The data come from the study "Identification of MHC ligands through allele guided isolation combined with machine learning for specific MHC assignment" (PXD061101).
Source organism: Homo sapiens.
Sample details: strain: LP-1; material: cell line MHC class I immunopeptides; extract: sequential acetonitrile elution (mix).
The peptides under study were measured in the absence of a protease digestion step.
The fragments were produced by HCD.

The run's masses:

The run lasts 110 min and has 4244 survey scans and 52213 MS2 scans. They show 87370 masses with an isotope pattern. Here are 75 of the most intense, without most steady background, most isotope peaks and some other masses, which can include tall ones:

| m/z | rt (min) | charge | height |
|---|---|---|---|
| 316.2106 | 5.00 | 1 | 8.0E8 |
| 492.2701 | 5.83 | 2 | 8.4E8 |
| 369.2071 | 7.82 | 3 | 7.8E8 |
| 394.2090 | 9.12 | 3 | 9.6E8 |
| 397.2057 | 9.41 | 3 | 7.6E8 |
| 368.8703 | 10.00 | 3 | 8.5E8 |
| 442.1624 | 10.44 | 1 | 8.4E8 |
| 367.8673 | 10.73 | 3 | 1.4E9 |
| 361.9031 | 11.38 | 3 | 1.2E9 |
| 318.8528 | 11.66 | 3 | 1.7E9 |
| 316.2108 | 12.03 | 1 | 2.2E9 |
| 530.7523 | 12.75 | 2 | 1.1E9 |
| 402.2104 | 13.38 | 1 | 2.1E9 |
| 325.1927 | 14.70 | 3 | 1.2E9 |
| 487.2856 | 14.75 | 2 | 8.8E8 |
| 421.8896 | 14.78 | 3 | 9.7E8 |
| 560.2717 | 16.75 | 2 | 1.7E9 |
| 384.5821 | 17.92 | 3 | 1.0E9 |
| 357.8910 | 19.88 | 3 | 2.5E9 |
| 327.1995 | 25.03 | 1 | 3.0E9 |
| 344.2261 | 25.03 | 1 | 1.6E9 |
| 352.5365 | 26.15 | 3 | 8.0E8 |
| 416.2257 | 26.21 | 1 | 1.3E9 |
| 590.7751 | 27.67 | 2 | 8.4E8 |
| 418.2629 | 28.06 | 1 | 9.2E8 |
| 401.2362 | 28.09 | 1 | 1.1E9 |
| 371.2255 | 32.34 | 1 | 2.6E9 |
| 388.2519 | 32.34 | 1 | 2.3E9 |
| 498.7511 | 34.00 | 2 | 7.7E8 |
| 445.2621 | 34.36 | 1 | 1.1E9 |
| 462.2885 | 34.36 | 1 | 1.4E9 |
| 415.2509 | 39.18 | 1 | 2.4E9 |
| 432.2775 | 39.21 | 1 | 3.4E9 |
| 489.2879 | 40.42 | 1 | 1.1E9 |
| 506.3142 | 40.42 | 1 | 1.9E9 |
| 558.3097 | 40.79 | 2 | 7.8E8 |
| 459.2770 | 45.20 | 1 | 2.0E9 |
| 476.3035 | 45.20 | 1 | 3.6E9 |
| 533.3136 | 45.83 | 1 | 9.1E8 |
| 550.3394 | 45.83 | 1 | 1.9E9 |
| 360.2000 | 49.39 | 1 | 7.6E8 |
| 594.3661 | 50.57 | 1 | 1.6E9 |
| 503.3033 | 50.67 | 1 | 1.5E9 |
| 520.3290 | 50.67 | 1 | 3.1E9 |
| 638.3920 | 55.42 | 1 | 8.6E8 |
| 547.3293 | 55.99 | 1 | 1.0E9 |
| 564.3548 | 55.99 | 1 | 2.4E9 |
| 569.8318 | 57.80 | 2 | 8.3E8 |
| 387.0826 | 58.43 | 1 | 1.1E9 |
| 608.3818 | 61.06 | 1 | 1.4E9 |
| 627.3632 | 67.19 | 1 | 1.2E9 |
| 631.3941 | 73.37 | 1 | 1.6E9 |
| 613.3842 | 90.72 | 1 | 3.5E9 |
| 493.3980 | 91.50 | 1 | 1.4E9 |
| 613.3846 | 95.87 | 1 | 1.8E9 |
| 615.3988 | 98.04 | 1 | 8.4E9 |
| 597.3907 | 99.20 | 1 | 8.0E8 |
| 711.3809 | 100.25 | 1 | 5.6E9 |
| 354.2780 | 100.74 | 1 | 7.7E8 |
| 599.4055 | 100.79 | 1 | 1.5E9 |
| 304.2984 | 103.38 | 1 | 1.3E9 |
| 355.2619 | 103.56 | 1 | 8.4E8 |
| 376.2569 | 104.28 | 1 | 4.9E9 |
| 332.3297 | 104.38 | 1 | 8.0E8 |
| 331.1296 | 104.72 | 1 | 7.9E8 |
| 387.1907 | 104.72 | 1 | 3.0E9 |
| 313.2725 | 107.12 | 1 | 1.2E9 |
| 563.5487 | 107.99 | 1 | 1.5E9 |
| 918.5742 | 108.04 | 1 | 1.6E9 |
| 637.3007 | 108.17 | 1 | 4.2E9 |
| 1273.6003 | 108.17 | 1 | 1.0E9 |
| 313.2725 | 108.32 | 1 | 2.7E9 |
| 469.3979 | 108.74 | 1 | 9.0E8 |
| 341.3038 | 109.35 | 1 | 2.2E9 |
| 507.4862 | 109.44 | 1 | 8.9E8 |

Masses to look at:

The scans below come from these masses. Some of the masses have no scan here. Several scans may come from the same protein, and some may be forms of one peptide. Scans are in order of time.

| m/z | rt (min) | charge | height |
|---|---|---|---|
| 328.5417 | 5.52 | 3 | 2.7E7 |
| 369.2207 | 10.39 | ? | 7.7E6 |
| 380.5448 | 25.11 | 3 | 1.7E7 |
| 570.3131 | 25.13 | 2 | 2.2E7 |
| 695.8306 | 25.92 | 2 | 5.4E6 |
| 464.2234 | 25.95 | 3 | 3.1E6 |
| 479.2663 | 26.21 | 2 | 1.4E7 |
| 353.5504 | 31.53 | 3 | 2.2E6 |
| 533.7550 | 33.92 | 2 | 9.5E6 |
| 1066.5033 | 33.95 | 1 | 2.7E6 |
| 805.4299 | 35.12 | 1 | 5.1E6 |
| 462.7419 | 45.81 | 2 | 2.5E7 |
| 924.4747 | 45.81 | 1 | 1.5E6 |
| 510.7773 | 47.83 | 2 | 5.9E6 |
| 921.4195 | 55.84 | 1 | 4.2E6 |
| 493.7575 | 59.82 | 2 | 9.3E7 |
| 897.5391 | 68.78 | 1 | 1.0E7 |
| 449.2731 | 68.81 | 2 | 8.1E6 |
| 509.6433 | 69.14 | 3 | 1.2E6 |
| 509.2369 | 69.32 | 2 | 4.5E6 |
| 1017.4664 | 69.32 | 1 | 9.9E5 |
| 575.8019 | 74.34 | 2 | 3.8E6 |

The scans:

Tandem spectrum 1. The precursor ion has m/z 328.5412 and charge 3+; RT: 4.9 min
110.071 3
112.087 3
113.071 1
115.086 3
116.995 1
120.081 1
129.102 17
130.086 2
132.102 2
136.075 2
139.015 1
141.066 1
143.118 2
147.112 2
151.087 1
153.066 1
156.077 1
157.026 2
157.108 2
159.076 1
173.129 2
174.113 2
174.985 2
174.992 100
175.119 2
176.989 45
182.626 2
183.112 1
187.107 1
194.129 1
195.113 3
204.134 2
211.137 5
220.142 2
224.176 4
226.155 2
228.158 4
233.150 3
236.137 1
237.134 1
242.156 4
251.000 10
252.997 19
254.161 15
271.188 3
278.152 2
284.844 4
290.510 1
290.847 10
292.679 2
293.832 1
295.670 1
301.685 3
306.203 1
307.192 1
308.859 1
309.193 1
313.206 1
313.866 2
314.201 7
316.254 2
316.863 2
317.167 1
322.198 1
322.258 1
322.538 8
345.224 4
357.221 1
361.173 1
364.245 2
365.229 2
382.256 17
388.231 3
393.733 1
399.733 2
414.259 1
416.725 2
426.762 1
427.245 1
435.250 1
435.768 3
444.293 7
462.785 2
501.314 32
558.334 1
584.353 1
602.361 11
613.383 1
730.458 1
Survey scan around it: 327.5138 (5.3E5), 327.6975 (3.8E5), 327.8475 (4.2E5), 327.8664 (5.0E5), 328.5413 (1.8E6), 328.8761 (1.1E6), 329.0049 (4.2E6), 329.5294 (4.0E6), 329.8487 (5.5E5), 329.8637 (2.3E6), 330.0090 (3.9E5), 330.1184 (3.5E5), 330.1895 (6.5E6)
Assigned peaks: y(5) = 501.314; b(3) = 382.256; b(2) = 254.161; y(6) = 602.361; precursor-H2O+++ = 322.538; y(4) = 444.293; b(4)++ = 242.156; y(3) = 345.224; R-NH3 immonium = 112.087; b(4)-H2O++ = 233.150; y(6)++ = 301.685; y(1) = 132.102; b(3)-NH3 = 365.229; b(3)-H2O = 364.245; b(3)-H2O++ = 182.626; y(6)-H2O++ = 292.679; y(6)-H2O = 584.353; y(8)++ = 414.259; y(7)-NH3++ = 357.221; b(2)-NH3 = 237.134; y(7) = 730.458; b(8)++ = 426.762
Ranked matches: {"RPKTGVRGL": 0.99}
Source protein: Platelet-derived growth factor C (PDGFC, Q9NRA1)

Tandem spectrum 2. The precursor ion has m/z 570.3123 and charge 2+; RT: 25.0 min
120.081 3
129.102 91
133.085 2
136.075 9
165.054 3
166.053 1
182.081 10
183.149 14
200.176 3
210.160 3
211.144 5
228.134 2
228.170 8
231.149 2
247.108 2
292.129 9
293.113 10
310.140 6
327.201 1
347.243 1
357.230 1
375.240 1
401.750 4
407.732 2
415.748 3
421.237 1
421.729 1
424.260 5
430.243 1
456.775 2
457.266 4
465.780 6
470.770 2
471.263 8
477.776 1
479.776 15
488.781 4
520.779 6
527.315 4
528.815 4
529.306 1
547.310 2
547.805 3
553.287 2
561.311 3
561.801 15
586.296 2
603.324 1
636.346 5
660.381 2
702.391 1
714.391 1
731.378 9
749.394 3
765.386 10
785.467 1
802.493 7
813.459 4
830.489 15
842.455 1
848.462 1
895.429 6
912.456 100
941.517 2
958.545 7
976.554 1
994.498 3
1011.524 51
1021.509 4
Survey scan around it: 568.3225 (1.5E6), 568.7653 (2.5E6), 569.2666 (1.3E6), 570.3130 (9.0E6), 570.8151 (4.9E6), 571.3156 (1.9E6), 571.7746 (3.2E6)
Assigned peaks: y(7) = 912.456; y(8) = 1011.524; b(8)++ = 479.776; b(7) = 830.489; precursor-NH3++ = 561.801; y(1) = 182.081; y(6) = 765.386; y(2)-NH3 = 293.113; y(2)-H2O = 292.129; Y immonium = 136.075; b(2) = 228.170; b(8)-NH3++ = 471.263; a(7) = 802.493; b(8) = 958.545; y(2) = 310.140; y(7)-NH3 = 895.429; b(2)-NH3 = 211.144; y(5) = 636.346; b(7)-NH3 = 813.459; b(2)-H2O = 210.160; b(7)++ = 415.748; y(8)-NH3 = 994.498; precursor-H2O++ = 561.311; a(2) = 200.176; F immonium = 120.081; b(8)-NH3 = 941.517; internal-VQ = 228.134; b(5) = 660.381; b(8)-H2O++ = 470.770; b(6)-NH3 = 714.391; b(3)-H2O = 357.230; b(3) = 375.240; a(3) = 347.243
Ranked matches: {"KVFERAVQY": 0.99}
Source protein: Protein RRP5 homolog (PDCD11, Q14690)

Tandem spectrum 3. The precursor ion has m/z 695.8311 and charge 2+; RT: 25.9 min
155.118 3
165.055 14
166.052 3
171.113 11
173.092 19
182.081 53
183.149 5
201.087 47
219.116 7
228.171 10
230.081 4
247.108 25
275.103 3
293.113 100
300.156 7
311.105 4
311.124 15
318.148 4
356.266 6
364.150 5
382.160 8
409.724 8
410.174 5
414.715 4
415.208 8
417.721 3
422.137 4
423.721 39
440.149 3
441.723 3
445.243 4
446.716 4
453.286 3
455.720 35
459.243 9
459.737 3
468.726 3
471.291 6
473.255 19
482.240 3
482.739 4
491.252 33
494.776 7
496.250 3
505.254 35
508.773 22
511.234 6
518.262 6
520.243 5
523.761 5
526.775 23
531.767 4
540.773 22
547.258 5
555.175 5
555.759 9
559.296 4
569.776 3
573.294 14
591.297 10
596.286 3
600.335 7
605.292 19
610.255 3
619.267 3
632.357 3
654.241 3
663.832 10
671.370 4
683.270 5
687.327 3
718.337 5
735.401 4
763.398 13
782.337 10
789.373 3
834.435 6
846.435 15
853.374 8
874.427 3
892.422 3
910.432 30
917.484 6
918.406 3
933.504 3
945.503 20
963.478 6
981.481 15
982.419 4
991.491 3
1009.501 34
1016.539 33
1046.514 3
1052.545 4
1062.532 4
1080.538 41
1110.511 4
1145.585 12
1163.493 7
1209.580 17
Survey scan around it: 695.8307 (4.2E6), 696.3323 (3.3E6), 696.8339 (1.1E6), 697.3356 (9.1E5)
Assigned peaks: y(2)-H2O = 293.113; y(1) = 182.081; internal-AE = 201.087; b(9) = 1080.538; b(8)++ = 505.254; b(7)++ = 455.720; b(8) = 1009.501; b(9)-CH4SO = 1016.539; b(7) = 910.432; b(9)++ = 540.773; b(8)-CH4SO = 945.503; internal-AE-CO = 173.092; b(10)++ = 605.292; b(10) = 1209.580; y(2) = 311.124; b(7)-CH4SO = 846.435; b(6) = 763.398; b(10)-CH4SO = 1145.585; internal-VA = 171.113; b(2) = 228.171; precursor-CH4SO++ = 663.832; y(3) = 382.160; b(5) = 600.335; internal-VAE = 300.156; y(9) = 1163.493; b(3) = 356.266; b(4) = 471.291; internal-DEYM(+15.99) = 555.175; y(3)-H2O = 364.150; internal-YM(+15.99)V = 410.174; internal-M(+15.99)VA = 318.148; a(9) = 1052.545; internal-YM(+15.99) = 311.105; a(6) = 735.401; b(7)-H2O++ = 446.716; internal-EYM(+15.99)-H2O = 422.137; b(9)-H2O = 1062.532; b(9)-H2O++ = 531.767; b(7)-H2O = 892.422; b(8)-H2O++ = 496.250; internal-EYM(+15.99) = 440.149; b(4)-H2O = 453.286; b(8)-H2O = 991.491; b(10)-H2O++ = 596.286; y(5)-H2O = 610.255
Ranked matches: {"KVKDEYM(+15.99)VAEY": 0.99}
Source protein: Zinc finger protein 148 (ZNF148, Q9UQR1)

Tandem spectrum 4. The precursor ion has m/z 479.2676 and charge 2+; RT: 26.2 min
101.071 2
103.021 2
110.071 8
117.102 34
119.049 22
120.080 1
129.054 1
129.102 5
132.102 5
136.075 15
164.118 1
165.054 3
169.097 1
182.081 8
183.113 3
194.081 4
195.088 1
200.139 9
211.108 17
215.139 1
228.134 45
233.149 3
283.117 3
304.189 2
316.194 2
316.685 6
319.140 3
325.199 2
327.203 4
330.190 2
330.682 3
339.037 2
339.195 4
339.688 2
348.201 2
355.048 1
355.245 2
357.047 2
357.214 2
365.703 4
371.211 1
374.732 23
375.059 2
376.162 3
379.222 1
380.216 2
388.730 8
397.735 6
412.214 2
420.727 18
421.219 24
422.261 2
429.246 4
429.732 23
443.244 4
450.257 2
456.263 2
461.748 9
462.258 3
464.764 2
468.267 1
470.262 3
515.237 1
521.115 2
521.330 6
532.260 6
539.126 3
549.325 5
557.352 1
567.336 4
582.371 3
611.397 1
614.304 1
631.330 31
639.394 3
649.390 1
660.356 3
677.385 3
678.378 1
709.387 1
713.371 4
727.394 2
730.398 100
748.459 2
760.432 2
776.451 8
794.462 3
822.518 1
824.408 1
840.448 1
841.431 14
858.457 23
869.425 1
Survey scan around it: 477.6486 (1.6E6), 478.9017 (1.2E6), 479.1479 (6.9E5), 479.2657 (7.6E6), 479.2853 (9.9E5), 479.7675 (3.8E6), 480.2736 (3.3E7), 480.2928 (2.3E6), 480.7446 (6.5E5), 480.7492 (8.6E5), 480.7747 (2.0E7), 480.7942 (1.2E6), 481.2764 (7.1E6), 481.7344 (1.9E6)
Assigned peaks: y(6) = 730.398; b(2) = 228.134; y(5) = 631.330; y(7)-NH3++ = 421.219; y(7)++ = 429.732; y(7) = 858.457; b(2)-NH3 = 211.108; Y immonium = 136.075; y(7)-NH3 = 841.431; a(2) = 200.139; H immonium = 110.071; b(7) = 776.451; b(7)++ = 388.730; y(1) = 182.081; y(4) = 532.260; b(3) = 327.203; y(6)-NH3 = 713.371; y(6)++ = 365.703; y(3) = 376.162; precursor-H2O++ = 470.262; y(2) = 319.140; b(6) = 639.394; b(5) = 582.371; Q immonium = 101.071; a(7) = 748.459; b(7)-NH3++ = 380.216; internal-VVR = 355.245; internal-VRGH = 450.257; y(5)-NH3 = 614.304; y(4)-NH3 = 515.237; internal-GH = 195.088; a(6) = 611.397
Ranked matches: {"VQVVRGHY": 0.99}
Source protein: Ribosomal protein uL24-like (RPL26L1, Q9UNX3) (or a close relative)

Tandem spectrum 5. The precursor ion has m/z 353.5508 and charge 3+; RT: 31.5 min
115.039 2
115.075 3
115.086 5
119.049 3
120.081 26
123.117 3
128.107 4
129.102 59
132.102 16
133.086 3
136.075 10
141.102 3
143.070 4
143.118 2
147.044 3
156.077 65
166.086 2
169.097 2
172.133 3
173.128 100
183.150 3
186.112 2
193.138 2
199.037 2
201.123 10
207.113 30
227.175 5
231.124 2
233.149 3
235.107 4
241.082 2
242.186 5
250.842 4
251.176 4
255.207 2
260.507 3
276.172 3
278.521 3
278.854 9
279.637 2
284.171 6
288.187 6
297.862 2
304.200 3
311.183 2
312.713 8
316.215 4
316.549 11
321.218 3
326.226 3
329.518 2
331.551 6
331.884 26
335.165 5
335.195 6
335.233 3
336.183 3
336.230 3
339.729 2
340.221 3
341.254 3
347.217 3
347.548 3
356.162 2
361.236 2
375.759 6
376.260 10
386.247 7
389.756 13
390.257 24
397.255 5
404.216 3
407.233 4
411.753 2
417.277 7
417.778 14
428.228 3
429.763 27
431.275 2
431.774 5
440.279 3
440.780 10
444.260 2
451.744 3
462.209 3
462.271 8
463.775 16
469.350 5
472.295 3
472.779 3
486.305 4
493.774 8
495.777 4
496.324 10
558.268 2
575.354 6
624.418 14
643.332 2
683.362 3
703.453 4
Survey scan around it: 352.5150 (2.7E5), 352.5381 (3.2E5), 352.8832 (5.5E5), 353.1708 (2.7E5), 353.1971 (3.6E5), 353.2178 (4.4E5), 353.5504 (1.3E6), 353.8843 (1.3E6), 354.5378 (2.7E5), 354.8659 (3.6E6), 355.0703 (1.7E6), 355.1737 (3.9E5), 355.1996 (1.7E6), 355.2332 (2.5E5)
Assigned peaks: a(2) = 173.128; y(1) = 156.077; y(7)++ = 429.763; F immonium = 120.081; y(5) = 624.418; b(2) = 201.123; y(4) = 496.324; y(5)++ = 312.713; internal-SFKV = 462.271; y(6)++ = 386.247; y(2) = 284.171; y(3) = 397.255; internal-KVLK = 469.350; y(8)++ = 486.305; precursor-H2O+++ = 347.548; internal-KVL = 341.254; y(5)-NH3++ = 304.200
Ranked matches: {"SLSFKVLKH": 0.99}
Source protein: Protein RRP5 homolog (PDCD11, Q14690)

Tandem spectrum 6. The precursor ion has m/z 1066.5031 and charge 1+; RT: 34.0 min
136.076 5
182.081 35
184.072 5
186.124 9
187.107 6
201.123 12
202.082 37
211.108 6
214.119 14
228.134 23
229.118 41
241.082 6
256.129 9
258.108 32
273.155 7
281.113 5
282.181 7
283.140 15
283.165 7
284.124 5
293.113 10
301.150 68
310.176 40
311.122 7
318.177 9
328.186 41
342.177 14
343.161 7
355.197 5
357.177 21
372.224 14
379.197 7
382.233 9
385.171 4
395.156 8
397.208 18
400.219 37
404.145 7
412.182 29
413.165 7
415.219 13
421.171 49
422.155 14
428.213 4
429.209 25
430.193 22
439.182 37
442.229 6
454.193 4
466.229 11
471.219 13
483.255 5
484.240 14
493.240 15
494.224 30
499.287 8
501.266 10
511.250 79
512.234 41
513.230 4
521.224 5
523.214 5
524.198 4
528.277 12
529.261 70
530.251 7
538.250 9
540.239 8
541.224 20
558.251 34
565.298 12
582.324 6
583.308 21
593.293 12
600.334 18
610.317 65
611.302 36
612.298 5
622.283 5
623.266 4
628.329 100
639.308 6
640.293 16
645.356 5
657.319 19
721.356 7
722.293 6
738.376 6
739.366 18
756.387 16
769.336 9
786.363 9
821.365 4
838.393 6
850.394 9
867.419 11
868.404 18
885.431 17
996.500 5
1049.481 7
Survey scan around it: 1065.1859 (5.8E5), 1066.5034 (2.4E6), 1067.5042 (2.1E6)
Assigned peaks: b(6) = 628.329; b(5)-H2O = 511.250; b(5) = 529.261; internal-VSN = 301.150; b(6)-H2O = 610.317; y(3)-H2O = 421.171; b(2) = 229.118; b(5)-NH3 = 512.234; b(3) = 328.186; internal-VVSN = 400.219; y(3) = 439.182; internal-SN = 202.082; b(6)-NH3 = 611.302; y(1) = 182.081; internal-QE = 258.108; internal-SNVQ = 429.209; internal-VQ = 228.134; internal-VQE = 357.177; b(8)-NH3 = 868.404; b(4)-H2O = 397.208; b(7)-NH3 = 739.366; a(6) = 600.334; b(8) = 885.431; b(7) = 756.387; internal-VSN-H2O = 283.140; internal-NVQ = 342.177; internal-NV = 214.119; internal-NVQE = 471.219; b(4) = 415.219; a(2) = 201.123; b(8)-H2O = 867.419; y(2)-H2O = 293.113; a(5) = 501.266; internal-NV-CO = 186.124; y(4) = 538.250; y(2) = 311.122; precursor-NH3 = 1049.481; b(7)-H2O = 738.376; y(6)-NH3 = 722.293; internal-VS = 187.107; y(7) = 838.393; y(4)-NH3 = 521.224; internal-SN-H2O = 184.072; Y immonium = 136.076; y(7)-NH3 = 821.365
Ranked matches: {"EVVSNVQEY": 0.99}
Source protein: Coenzyme Q-binding protein COQ10 homolog A, mitochondrial (COQ10A, Q96MF6)

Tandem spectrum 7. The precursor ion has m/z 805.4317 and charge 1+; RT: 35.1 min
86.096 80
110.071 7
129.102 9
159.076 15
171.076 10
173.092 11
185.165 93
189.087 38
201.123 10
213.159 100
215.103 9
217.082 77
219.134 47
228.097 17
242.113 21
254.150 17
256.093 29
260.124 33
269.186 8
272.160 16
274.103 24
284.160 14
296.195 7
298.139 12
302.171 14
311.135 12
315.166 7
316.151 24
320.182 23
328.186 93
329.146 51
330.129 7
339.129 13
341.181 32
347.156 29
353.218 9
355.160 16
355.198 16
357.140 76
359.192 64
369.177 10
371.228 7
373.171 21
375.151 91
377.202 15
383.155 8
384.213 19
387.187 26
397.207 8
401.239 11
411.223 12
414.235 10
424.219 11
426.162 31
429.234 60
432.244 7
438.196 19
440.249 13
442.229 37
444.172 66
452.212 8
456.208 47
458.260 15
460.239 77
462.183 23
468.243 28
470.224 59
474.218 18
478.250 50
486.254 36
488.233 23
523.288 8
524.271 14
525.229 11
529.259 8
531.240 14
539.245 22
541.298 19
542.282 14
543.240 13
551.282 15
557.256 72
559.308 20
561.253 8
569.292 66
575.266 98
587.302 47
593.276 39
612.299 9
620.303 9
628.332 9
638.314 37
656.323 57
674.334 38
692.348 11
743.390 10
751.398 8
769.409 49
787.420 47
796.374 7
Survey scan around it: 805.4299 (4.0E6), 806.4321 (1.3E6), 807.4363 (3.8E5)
Assigned peaks: b(2) = 213.159; y(6)-H2O = 575.266; a(2) = 185.165; b(3) = 328.186; internal-DTGT = 375.151; L/I immonium = 86.096; y(5)-H2O = 460.239; internal-DT = 217.082; b(6)-H2O = 569.292; y(4)-H2O = 359.192; b(4) = 429.234; b(7)-H2O = 656.323; y(5) = 478.250; precursor-H2O = 787.420; y(2) = 219.134; b(6) = 587.302; y(6) = 593.276; internal-TS = 189.087; b(7) = 674.334; b(5) = 486.254; internal-TGT = 260.124; internal-DTG-H2O = 256.093; internal-TGTS = 347.156; b(5)-H2O = 468.243; internal-DTG = 274.103; internal-VDT = 316.151; y(3) = 320.182; internal-TGT-H2O = 242.113; internal-VDTG = 373.171; a(6) = 559.308; y(4) = 377.202; a(5) = 458.260; internal-TG = 159.076; y(3)-H2O = 302.171; b(4)-H2O = 411.223; internal-VDT-H2O = 298.139; y(7) = 692.348; a(4) = 401.239; internal-TS-H2O = 171.076; y(2)-H2O = 201.123; internal-VD = 215.103
Ranked matches: {"IVDTGTSL": 0.99}
Source protein: Cathepsin D (CTSD, P07339) (or a close relative)

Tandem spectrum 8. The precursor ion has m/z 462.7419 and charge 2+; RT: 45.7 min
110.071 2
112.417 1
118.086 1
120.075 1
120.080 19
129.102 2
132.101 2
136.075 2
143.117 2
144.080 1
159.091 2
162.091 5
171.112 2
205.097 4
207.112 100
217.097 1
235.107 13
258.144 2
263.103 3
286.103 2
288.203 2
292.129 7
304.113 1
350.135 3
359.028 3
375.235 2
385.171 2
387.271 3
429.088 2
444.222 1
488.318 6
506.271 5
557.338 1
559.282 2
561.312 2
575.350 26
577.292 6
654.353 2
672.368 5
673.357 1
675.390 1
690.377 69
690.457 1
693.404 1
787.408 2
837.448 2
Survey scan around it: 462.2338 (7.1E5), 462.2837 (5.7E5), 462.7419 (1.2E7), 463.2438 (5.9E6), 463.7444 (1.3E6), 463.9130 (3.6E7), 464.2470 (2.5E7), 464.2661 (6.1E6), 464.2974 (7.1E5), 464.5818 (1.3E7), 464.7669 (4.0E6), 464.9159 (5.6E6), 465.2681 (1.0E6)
Assigned peaks: a(2) = 207.112; y(6) = 690.377; y(5) = 575.350; F immonium = 120.080; b(2) = 235.107; y(4) = 488.318; y(6)-H2O = 672.368; b(3) = 350.135; internal-FD = 263.103; y(3) = 387.271; y(2) = 288.203; y(7) = 837.448; y(1) = 132.101; internal-DST-H2O = 286.103; y(6)-NH3 = 673.357; b(2)-H2O = 217.097; internal-DST = 304.113; y(5)-H2O = 557.338
Ranked matches: {"SFDSTVRL": 0.99}
Source protein: F-box-like/WD repeat-containing protein TBL1Y (TBL1Y, Q9BQ87) (or a close relative)

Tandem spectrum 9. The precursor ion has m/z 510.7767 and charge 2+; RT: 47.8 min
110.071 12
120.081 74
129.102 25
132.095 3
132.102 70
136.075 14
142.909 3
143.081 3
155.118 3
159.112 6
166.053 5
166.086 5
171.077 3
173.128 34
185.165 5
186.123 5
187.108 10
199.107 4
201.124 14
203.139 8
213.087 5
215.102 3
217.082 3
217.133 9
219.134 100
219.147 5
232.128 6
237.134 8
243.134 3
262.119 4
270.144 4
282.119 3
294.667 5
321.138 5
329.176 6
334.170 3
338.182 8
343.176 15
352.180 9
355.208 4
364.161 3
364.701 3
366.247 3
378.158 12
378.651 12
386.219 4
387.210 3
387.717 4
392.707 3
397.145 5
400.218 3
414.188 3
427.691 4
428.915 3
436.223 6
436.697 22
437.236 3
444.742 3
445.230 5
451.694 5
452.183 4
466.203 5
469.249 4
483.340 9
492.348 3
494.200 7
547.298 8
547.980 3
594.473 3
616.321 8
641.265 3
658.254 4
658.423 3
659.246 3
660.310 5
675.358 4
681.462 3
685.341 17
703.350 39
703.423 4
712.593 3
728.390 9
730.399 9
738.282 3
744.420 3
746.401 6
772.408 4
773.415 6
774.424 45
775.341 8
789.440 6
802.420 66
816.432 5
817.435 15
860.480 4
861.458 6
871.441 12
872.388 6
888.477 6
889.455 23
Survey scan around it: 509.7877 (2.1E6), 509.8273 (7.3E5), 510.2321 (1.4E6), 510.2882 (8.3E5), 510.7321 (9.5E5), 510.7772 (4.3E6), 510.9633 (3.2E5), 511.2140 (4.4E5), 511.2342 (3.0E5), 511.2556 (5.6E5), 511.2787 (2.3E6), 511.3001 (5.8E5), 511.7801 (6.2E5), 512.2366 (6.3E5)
Assigned peaks: y(2) = 219.134; F immonium = 120.081; y(1) = 132.102; b(7) = 802.420; a(7) = 774.424; b(6) = 703.350; b(8) = 889.455; b(6)-H2O = 685.341; b(6)-H2O++ = 343.176; y(2)-H2O = 201.124; b(8)-H2O = 871.441; internal-SV = 187.108; b(6)++ = 352.180; b(5) = 616.321; b(3)-NH3 = 338.182; b(8)-H2O++ = 436.223; a(8) = 861.458; internal-SV-CO = 159.112; b(8)++ = 445.230; b(2) = 199.107; internal-NF = 262.119; a(6) = 675.358; b(4) = 469.249; b(3) = 355.208; b(7)-H2O++ = 392.707
Ranked matches: {"TPRNFSVSI": 0.95}
Source protein: Platelet-derived growth factor C (PDGFC, Q9NRA1)

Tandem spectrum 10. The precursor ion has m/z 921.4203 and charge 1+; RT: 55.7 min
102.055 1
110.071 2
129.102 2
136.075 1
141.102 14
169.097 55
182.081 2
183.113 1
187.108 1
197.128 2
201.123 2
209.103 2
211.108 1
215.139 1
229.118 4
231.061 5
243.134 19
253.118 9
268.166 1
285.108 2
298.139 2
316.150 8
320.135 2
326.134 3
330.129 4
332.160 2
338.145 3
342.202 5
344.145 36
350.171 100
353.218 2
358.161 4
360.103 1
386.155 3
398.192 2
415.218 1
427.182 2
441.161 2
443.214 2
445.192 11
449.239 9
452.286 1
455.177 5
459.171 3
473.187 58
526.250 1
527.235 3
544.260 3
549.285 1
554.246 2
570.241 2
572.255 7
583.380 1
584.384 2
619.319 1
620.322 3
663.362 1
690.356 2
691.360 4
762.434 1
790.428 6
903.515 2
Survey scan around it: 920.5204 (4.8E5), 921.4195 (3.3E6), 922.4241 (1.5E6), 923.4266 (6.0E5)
Assigned peaks: y(3) = 350.171; b(4) = 473.187; internal-PA = 169.097; b(3) = 344.145; internal-LE = 243.134; internal-PA-CO = 141.102; a(4) = 445.192; y(4) = 449.239; y(2) = 253.118; a(3) = 316.150; b(5) = 572.255; b(2) = 231.061; internal-LEV = 342.202; b(4)-H2O = 455.177; internal-DL = 229.118; y(6) = 691.360; internal-DLE = 358.161; a(5) = 544.260; internal-DL-CO = 201.123; internal-VP = 197.128; y(1) = 182.081; b(5)-H2O = 554.246; y(3)-H2O = 332.160; internal-LE-CO = 215.139; internal-VPA = 268.166; Y immonium = 136.075; E immonium = 102.055
Ranked matches: {"DDLEVPAY": 0.99}
Source protein: Cell division control protein 45 homolog (CDC45, O75419)
Likely co-fragmented peptide: HAEPLAAVL/1 at m/z 920.52, with b(2) = 209.103; b(3) = 338.145; y(6) = 583.380; b(6) = 619.319; b(7) = 690.356

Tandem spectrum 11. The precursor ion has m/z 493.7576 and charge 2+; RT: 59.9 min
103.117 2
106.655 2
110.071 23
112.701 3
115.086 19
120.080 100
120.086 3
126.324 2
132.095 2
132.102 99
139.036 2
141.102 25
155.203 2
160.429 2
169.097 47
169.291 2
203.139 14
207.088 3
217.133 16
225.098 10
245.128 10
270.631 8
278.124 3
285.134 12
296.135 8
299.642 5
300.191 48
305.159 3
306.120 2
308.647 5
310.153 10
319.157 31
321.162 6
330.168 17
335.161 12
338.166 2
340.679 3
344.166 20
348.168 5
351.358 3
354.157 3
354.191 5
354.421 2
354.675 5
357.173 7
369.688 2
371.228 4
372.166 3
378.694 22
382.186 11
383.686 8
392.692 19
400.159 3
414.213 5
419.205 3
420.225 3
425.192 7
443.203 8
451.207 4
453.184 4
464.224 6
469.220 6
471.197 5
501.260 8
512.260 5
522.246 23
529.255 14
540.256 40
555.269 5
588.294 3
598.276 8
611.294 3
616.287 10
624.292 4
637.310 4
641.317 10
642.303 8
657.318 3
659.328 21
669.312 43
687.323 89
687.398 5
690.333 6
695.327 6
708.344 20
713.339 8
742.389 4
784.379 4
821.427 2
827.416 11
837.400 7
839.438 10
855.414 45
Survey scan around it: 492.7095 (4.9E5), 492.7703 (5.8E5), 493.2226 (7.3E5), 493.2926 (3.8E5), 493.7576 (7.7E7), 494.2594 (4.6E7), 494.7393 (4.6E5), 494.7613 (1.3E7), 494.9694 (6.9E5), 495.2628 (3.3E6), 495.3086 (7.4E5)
Assigned peaks: F immonium = 120.080; y(1) = 132.102; b(6) = 687.323; y(3) = 300.191; internal-AP = 169.097; b(8) = 855.414; b(6)-H2O = 669.312; internal-PFHSA = 540.256; internal-AP-CO = 141.102; H immonium = 110.071; a(6) = 659.328; b(6)++ = 344.166; b(7)++ = 392.692; a(2) = 217.133; b(4) = 529.255; y(2) = 203.139; b(6)-H2O++ = 335.161; internal-FH = 285.134; internal-PFH = 382.186; a(8) = 827.416; b(2) = 245.128; y(8) = 839.438; internal-HS = 225.098; b(5) = 616.287; b(5)-H2O = 598.276; b(7)-H2O++ = 383.686; a(4) = 501.260; internal-FHSA = 443.203; internal-HSA = 296.135; b(8)-H2O = 837.400; internal-PFHS = 469.220; b(5)-H2O++ = 299.642; b(5)++ = 308.647; b(7) = 784.379; internal-PFHSAP = 637.310; y(7) = 742.389; y(4) = 371.228; internal-FHS = 372.166; internal-FHS-H2O = 354.157; b(8)-H2O++ = 419.205; y(8)++ = 420.225; a(5) = 588.294; internal-HS-H2O = 207.088; internal-HSA-H2O = 278.124; y(8)-H2O = 821.427
Ranked matches: {"FPFHSAPAL": 0.98}
Source protein: F-box-like/WD repeat-containing protein TBL1Y (TBL1Y, Q9BQ87) (or a close relative)

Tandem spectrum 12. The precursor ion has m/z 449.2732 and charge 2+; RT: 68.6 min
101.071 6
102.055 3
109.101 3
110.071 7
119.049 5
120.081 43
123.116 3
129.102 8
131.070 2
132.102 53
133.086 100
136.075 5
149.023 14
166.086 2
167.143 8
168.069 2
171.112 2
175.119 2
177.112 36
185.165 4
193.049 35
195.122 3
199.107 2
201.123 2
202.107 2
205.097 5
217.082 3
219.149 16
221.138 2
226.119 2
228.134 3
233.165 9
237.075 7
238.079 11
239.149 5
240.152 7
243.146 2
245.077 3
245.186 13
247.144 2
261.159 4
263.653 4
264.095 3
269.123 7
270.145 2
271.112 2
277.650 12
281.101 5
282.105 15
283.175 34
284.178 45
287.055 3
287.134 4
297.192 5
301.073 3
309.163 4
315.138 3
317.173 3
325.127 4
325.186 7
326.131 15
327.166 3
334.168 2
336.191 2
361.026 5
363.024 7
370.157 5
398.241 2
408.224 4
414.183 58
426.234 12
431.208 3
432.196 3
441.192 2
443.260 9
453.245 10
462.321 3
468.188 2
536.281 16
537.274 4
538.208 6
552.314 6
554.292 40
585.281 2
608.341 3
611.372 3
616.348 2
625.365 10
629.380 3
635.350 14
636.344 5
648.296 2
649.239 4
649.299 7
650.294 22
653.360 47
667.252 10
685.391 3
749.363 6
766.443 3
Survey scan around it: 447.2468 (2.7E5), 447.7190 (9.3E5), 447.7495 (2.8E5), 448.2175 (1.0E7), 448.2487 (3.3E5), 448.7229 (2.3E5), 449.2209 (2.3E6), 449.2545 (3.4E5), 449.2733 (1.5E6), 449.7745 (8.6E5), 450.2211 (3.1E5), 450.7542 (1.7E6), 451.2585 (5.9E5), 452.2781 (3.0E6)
Assigned peaks: y(1) = 132.102; b(7) = 653.360; b(6) = 554.292; b(6)-H2O = 536.281; b(7)-H2O = 635.350; y(2) = 245.186; b(5) = 426.234; a(7) = 625.365; internal-PAGVQ = 453.245; internal-PAGV = 325.186; Q immonium = 101.071; internal-PAGVQV = 552.314; b(5)-H2O = 408.224; y(6)-NH3 = 611.372; b(8) = 766.443; internal-AGV = 228.134; b(4) = 327.166; a(5) = 398.241; internal-PAG = 226.119; a(2) = 171.112; b(3) = 270.145; b(2) = 199.107
Ranked matches: {"TPAGVQVIL": 0.95}
Source protein: Large ribosomal subunit protein bL34m (MRPL34, Q9BQ48)

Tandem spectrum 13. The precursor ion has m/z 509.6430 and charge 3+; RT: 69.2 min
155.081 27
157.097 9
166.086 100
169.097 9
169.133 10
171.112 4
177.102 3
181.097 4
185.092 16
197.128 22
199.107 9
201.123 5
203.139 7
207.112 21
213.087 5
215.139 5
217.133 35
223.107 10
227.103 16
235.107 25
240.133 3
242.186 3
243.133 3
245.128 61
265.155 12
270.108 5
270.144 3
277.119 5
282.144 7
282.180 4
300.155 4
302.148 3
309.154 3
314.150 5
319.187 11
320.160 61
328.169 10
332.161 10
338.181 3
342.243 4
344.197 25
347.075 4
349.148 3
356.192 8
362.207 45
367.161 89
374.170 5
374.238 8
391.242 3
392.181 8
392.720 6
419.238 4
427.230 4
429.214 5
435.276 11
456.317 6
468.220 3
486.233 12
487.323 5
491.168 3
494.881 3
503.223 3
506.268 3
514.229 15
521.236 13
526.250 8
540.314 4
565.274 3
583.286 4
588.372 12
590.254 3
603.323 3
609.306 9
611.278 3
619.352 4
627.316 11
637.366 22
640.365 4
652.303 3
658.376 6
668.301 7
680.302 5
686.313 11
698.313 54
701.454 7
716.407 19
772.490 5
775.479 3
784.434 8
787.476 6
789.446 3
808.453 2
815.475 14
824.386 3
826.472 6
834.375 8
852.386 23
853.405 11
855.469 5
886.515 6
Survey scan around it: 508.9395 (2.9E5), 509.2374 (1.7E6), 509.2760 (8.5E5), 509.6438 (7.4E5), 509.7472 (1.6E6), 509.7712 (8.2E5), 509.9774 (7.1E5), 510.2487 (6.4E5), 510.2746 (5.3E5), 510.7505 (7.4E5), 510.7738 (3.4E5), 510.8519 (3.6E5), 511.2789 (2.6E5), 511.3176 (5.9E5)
Assigned peaks: y(6) = 588.372; y(9)++ = 435.276; y(4) = 374.238; y(7) = 701.454; b(6) = 658.376; b(8) = 826.472; y(5) = 487.323; y(8) = 772.490; b(6)-H2O = 640.365; b(2)-H2O = 240.133; b(8)-H2O = 808.453
Ranked matches: {"EKVSTLPAITLKLGG": 0.90}
Source protein: Cathepsin D (CTSD, P07339)

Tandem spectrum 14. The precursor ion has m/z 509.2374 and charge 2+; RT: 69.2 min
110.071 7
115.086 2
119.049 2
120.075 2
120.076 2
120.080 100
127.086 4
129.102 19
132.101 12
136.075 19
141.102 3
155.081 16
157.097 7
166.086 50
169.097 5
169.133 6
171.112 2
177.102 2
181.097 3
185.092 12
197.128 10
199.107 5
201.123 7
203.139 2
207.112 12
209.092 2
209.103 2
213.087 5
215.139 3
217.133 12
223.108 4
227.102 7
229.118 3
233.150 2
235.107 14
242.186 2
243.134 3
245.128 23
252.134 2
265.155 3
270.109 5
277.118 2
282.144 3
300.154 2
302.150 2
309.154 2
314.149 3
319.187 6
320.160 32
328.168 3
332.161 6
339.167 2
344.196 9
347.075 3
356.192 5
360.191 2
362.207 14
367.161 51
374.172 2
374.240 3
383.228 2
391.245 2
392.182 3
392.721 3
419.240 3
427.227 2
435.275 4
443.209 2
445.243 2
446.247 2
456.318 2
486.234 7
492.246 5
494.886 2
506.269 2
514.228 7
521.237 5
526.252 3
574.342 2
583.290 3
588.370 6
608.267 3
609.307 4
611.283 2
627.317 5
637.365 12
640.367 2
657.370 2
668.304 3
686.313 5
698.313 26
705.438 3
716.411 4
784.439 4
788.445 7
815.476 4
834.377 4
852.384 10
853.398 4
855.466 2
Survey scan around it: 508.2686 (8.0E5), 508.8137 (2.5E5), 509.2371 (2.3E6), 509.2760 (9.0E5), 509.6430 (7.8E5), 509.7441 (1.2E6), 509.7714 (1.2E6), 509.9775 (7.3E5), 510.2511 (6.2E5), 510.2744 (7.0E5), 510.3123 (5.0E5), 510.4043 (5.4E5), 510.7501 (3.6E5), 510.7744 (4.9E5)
Assigned peaks: F immonium = 120.080; internal-PGPD = 367.161; y(1) = 166.086; y(3) = 320.160; b(7) = 698.313; b(2) = 185.092; b(9) = 852.384; y(5)-H2O = 514.228; a(2) = 157.097; b(5) = 486.234; b(3) = 332.161; internal-PGPDPG = 521.237; y(7) = 686.313; internal-GPD = 270.109; y(2) = 223.108; b(9)-H2O = 834.377; b(3)-H2O = 314.149; b(6) = 583.290; y(7)-H2O = 668.304; internal-PFPGPD = 611.283; internal-PGP = 252.134; y(3)-H2O = 302.150
Ranked matches: {"SPFPGPDPGF": 0.99}
Source protein: Pygopus homolog 2 (PYGO2, Q9BRQ0)

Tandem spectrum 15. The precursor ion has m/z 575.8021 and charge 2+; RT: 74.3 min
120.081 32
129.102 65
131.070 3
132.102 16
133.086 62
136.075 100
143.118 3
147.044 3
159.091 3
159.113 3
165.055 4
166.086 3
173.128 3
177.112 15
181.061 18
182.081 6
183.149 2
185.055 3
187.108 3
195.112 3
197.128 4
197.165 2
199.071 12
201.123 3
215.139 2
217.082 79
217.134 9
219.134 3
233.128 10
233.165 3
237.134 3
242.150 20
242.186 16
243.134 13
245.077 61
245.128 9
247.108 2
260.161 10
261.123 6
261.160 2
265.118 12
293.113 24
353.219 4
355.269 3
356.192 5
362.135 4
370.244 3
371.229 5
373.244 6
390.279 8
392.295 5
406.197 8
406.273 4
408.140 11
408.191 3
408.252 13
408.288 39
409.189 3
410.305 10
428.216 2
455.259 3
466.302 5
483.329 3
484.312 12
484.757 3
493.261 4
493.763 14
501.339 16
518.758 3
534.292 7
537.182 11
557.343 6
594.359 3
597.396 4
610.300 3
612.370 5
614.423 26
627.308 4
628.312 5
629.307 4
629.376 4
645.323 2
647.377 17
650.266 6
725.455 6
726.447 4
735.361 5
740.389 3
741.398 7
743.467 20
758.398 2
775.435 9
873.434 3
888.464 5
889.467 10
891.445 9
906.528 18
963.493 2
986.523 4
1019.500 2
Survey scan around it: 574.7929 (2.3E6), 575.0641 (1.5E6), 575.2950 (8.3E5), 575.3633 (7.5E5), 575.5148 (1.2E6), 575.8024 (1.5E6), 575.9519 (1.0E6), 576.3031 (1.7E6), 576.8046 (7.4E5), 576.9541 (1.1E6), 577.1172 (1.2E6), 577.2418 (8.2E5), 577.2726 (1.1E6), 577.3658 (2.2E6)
Assigned peaks: Y immonium = 136.075; a(2) = 217.082; b(2) = 245.077; y(5) = 614.423; internal-EY = 293.113; y(6) = 743.467; y(2)-H2O = 242.150; y(7) = 906.528; y(4) = 501.339; y(1) = 132.102; internal-LK = 242.186; y(2)-NH3 = 243.134; internal-EY-CO = 265.118; y(4)-NH3 = 484.312; b(3) = 408.140; b(4) = 537.182; y(2) = 260.161; b(7) = 891.445; internal-YEL = 406.197; internal-YELK = 534.292; y(6)-H2O = 725.455; b(5) = 650.266; y(3) = 373.244; internal-ELK = 371.229; internal-ELK-H2O = 353.219; y(5)-NH3 = 597.396; b(7)-H2O = 873.434; internal-LKI = 355.269; y(4)-H2O = 483.329; internal-KIQ = 370.244; b(8) = 1019.500
Ranked matches: {"DEYELKIQL": 0.99}
Source protein: Coiled-coil domain-containing protein 39 (CCDC39, Q9UFE4)
Likely co-fragmented peptide: YPFIGDVHSL/2 at m/z 574.29, with y(2) = 219.134; b(2) = 261.123; y(3) = 356.192; b(3) = 408.191; y(4) = 455.259; y(6) = 627.308; y(7) = 740.389

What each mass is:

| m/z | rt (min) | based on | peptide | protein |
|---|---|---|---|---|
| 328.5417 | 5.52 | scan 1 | RPKTGVRGL | PDGFC |
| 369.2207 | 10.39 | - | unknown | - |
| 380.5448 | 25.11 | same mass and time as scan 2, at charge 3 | KVFERAVQY | PDCD11 |
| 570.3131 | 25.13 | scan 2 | KVFERAVQY | PDCD11 |
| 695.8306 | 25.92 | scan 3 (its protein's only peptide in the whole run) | KVKDEYM(+15.99)VAEY | ZNF148 (rests on one peptide) |
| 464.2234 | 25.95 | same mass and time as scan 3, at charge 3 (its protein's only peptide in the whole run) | KVKDEYM(+15.99)VAEY | ZNF148 (rests on one peptide) |
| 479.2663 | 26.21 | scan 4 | VQVVRGHY | RPL26L1 (or a close relative) |
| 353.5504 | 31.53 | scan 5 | SLSFKVLKH | PDCD11 |
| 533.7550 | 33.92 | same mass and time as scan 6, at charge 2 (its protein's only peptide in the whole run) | EVVSNVQEY | COQ10A (rests on one peptide) |
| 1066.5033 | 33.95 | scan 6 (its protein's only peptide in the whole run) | EVVSNVQEY | COQ10A (rests on one peptide) |
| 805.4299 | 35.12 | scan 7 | IVDTGTSL | CTSD (or a close relative) |
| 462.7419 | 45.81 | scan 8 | SFDSTVRL | TBL1Y (or a close relative) |
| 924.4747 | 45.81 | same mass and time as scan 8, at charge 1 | SFDSTVRL | TBL1Y (or a close relative) |
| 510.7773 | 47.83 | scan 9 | TPRNFSVSI | PDGFC |
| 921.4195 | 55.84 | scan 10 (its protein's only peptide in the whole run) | DDLEVPAY | CDC45 (rests on one peptide) |
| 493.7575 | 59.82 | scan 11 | FPFHSAPAL | TBL1Y (or a close relative) |
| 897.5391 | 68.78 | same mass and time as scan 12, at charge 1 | TPAGVQVIL | MRPL34 |
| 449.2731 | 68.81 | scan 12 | TPAGVQVIL | MRPL34 |
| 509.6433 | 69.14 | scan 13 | EKVSTLPAITLKLGG | CTSD |
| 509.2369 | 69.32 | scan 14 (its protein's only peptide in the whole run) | SPFPGPDPGF | PYGO2 (rests on one peptide) |
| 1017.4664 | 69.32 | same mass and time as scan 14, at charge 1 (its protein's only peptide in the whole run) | SPFPGPDPGF | PYGO2 (rests on one peptide) |
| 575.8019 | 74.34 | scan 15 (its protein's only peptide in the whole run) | DEYELKIQL | CCDC39 (rests on one peptide) |

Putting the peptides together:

- Scans 1 and 9: 2 peptides of Platelet-derived growth factor C (PDGFC, Q9NRA1). These scans cover residues 251-259 and 312-320 of its 345 residues.
- Scans 2 and 5: 2 peptides of Protein RRP5 homolog (PDCD11, Q14690). These scans cover residues 1184-1192 and 1679-1687 of its 1871 residues.
- Scans 7 and 13: 2 peptides of Cathepsin D (CTSD, P07339). These scans cover residues 293-300 and 330-344 of its 412 residues. 1 of the peptides could also come from a close relative.
- Scans 8 and 11: 2 peptides of F-box-like/WD repeat-containing protein TBL1Y (TBL1Y, Q9BQ87). These scans cover residues 314-322 and 429-436 of its 522 residues. Each could also come from a close relative.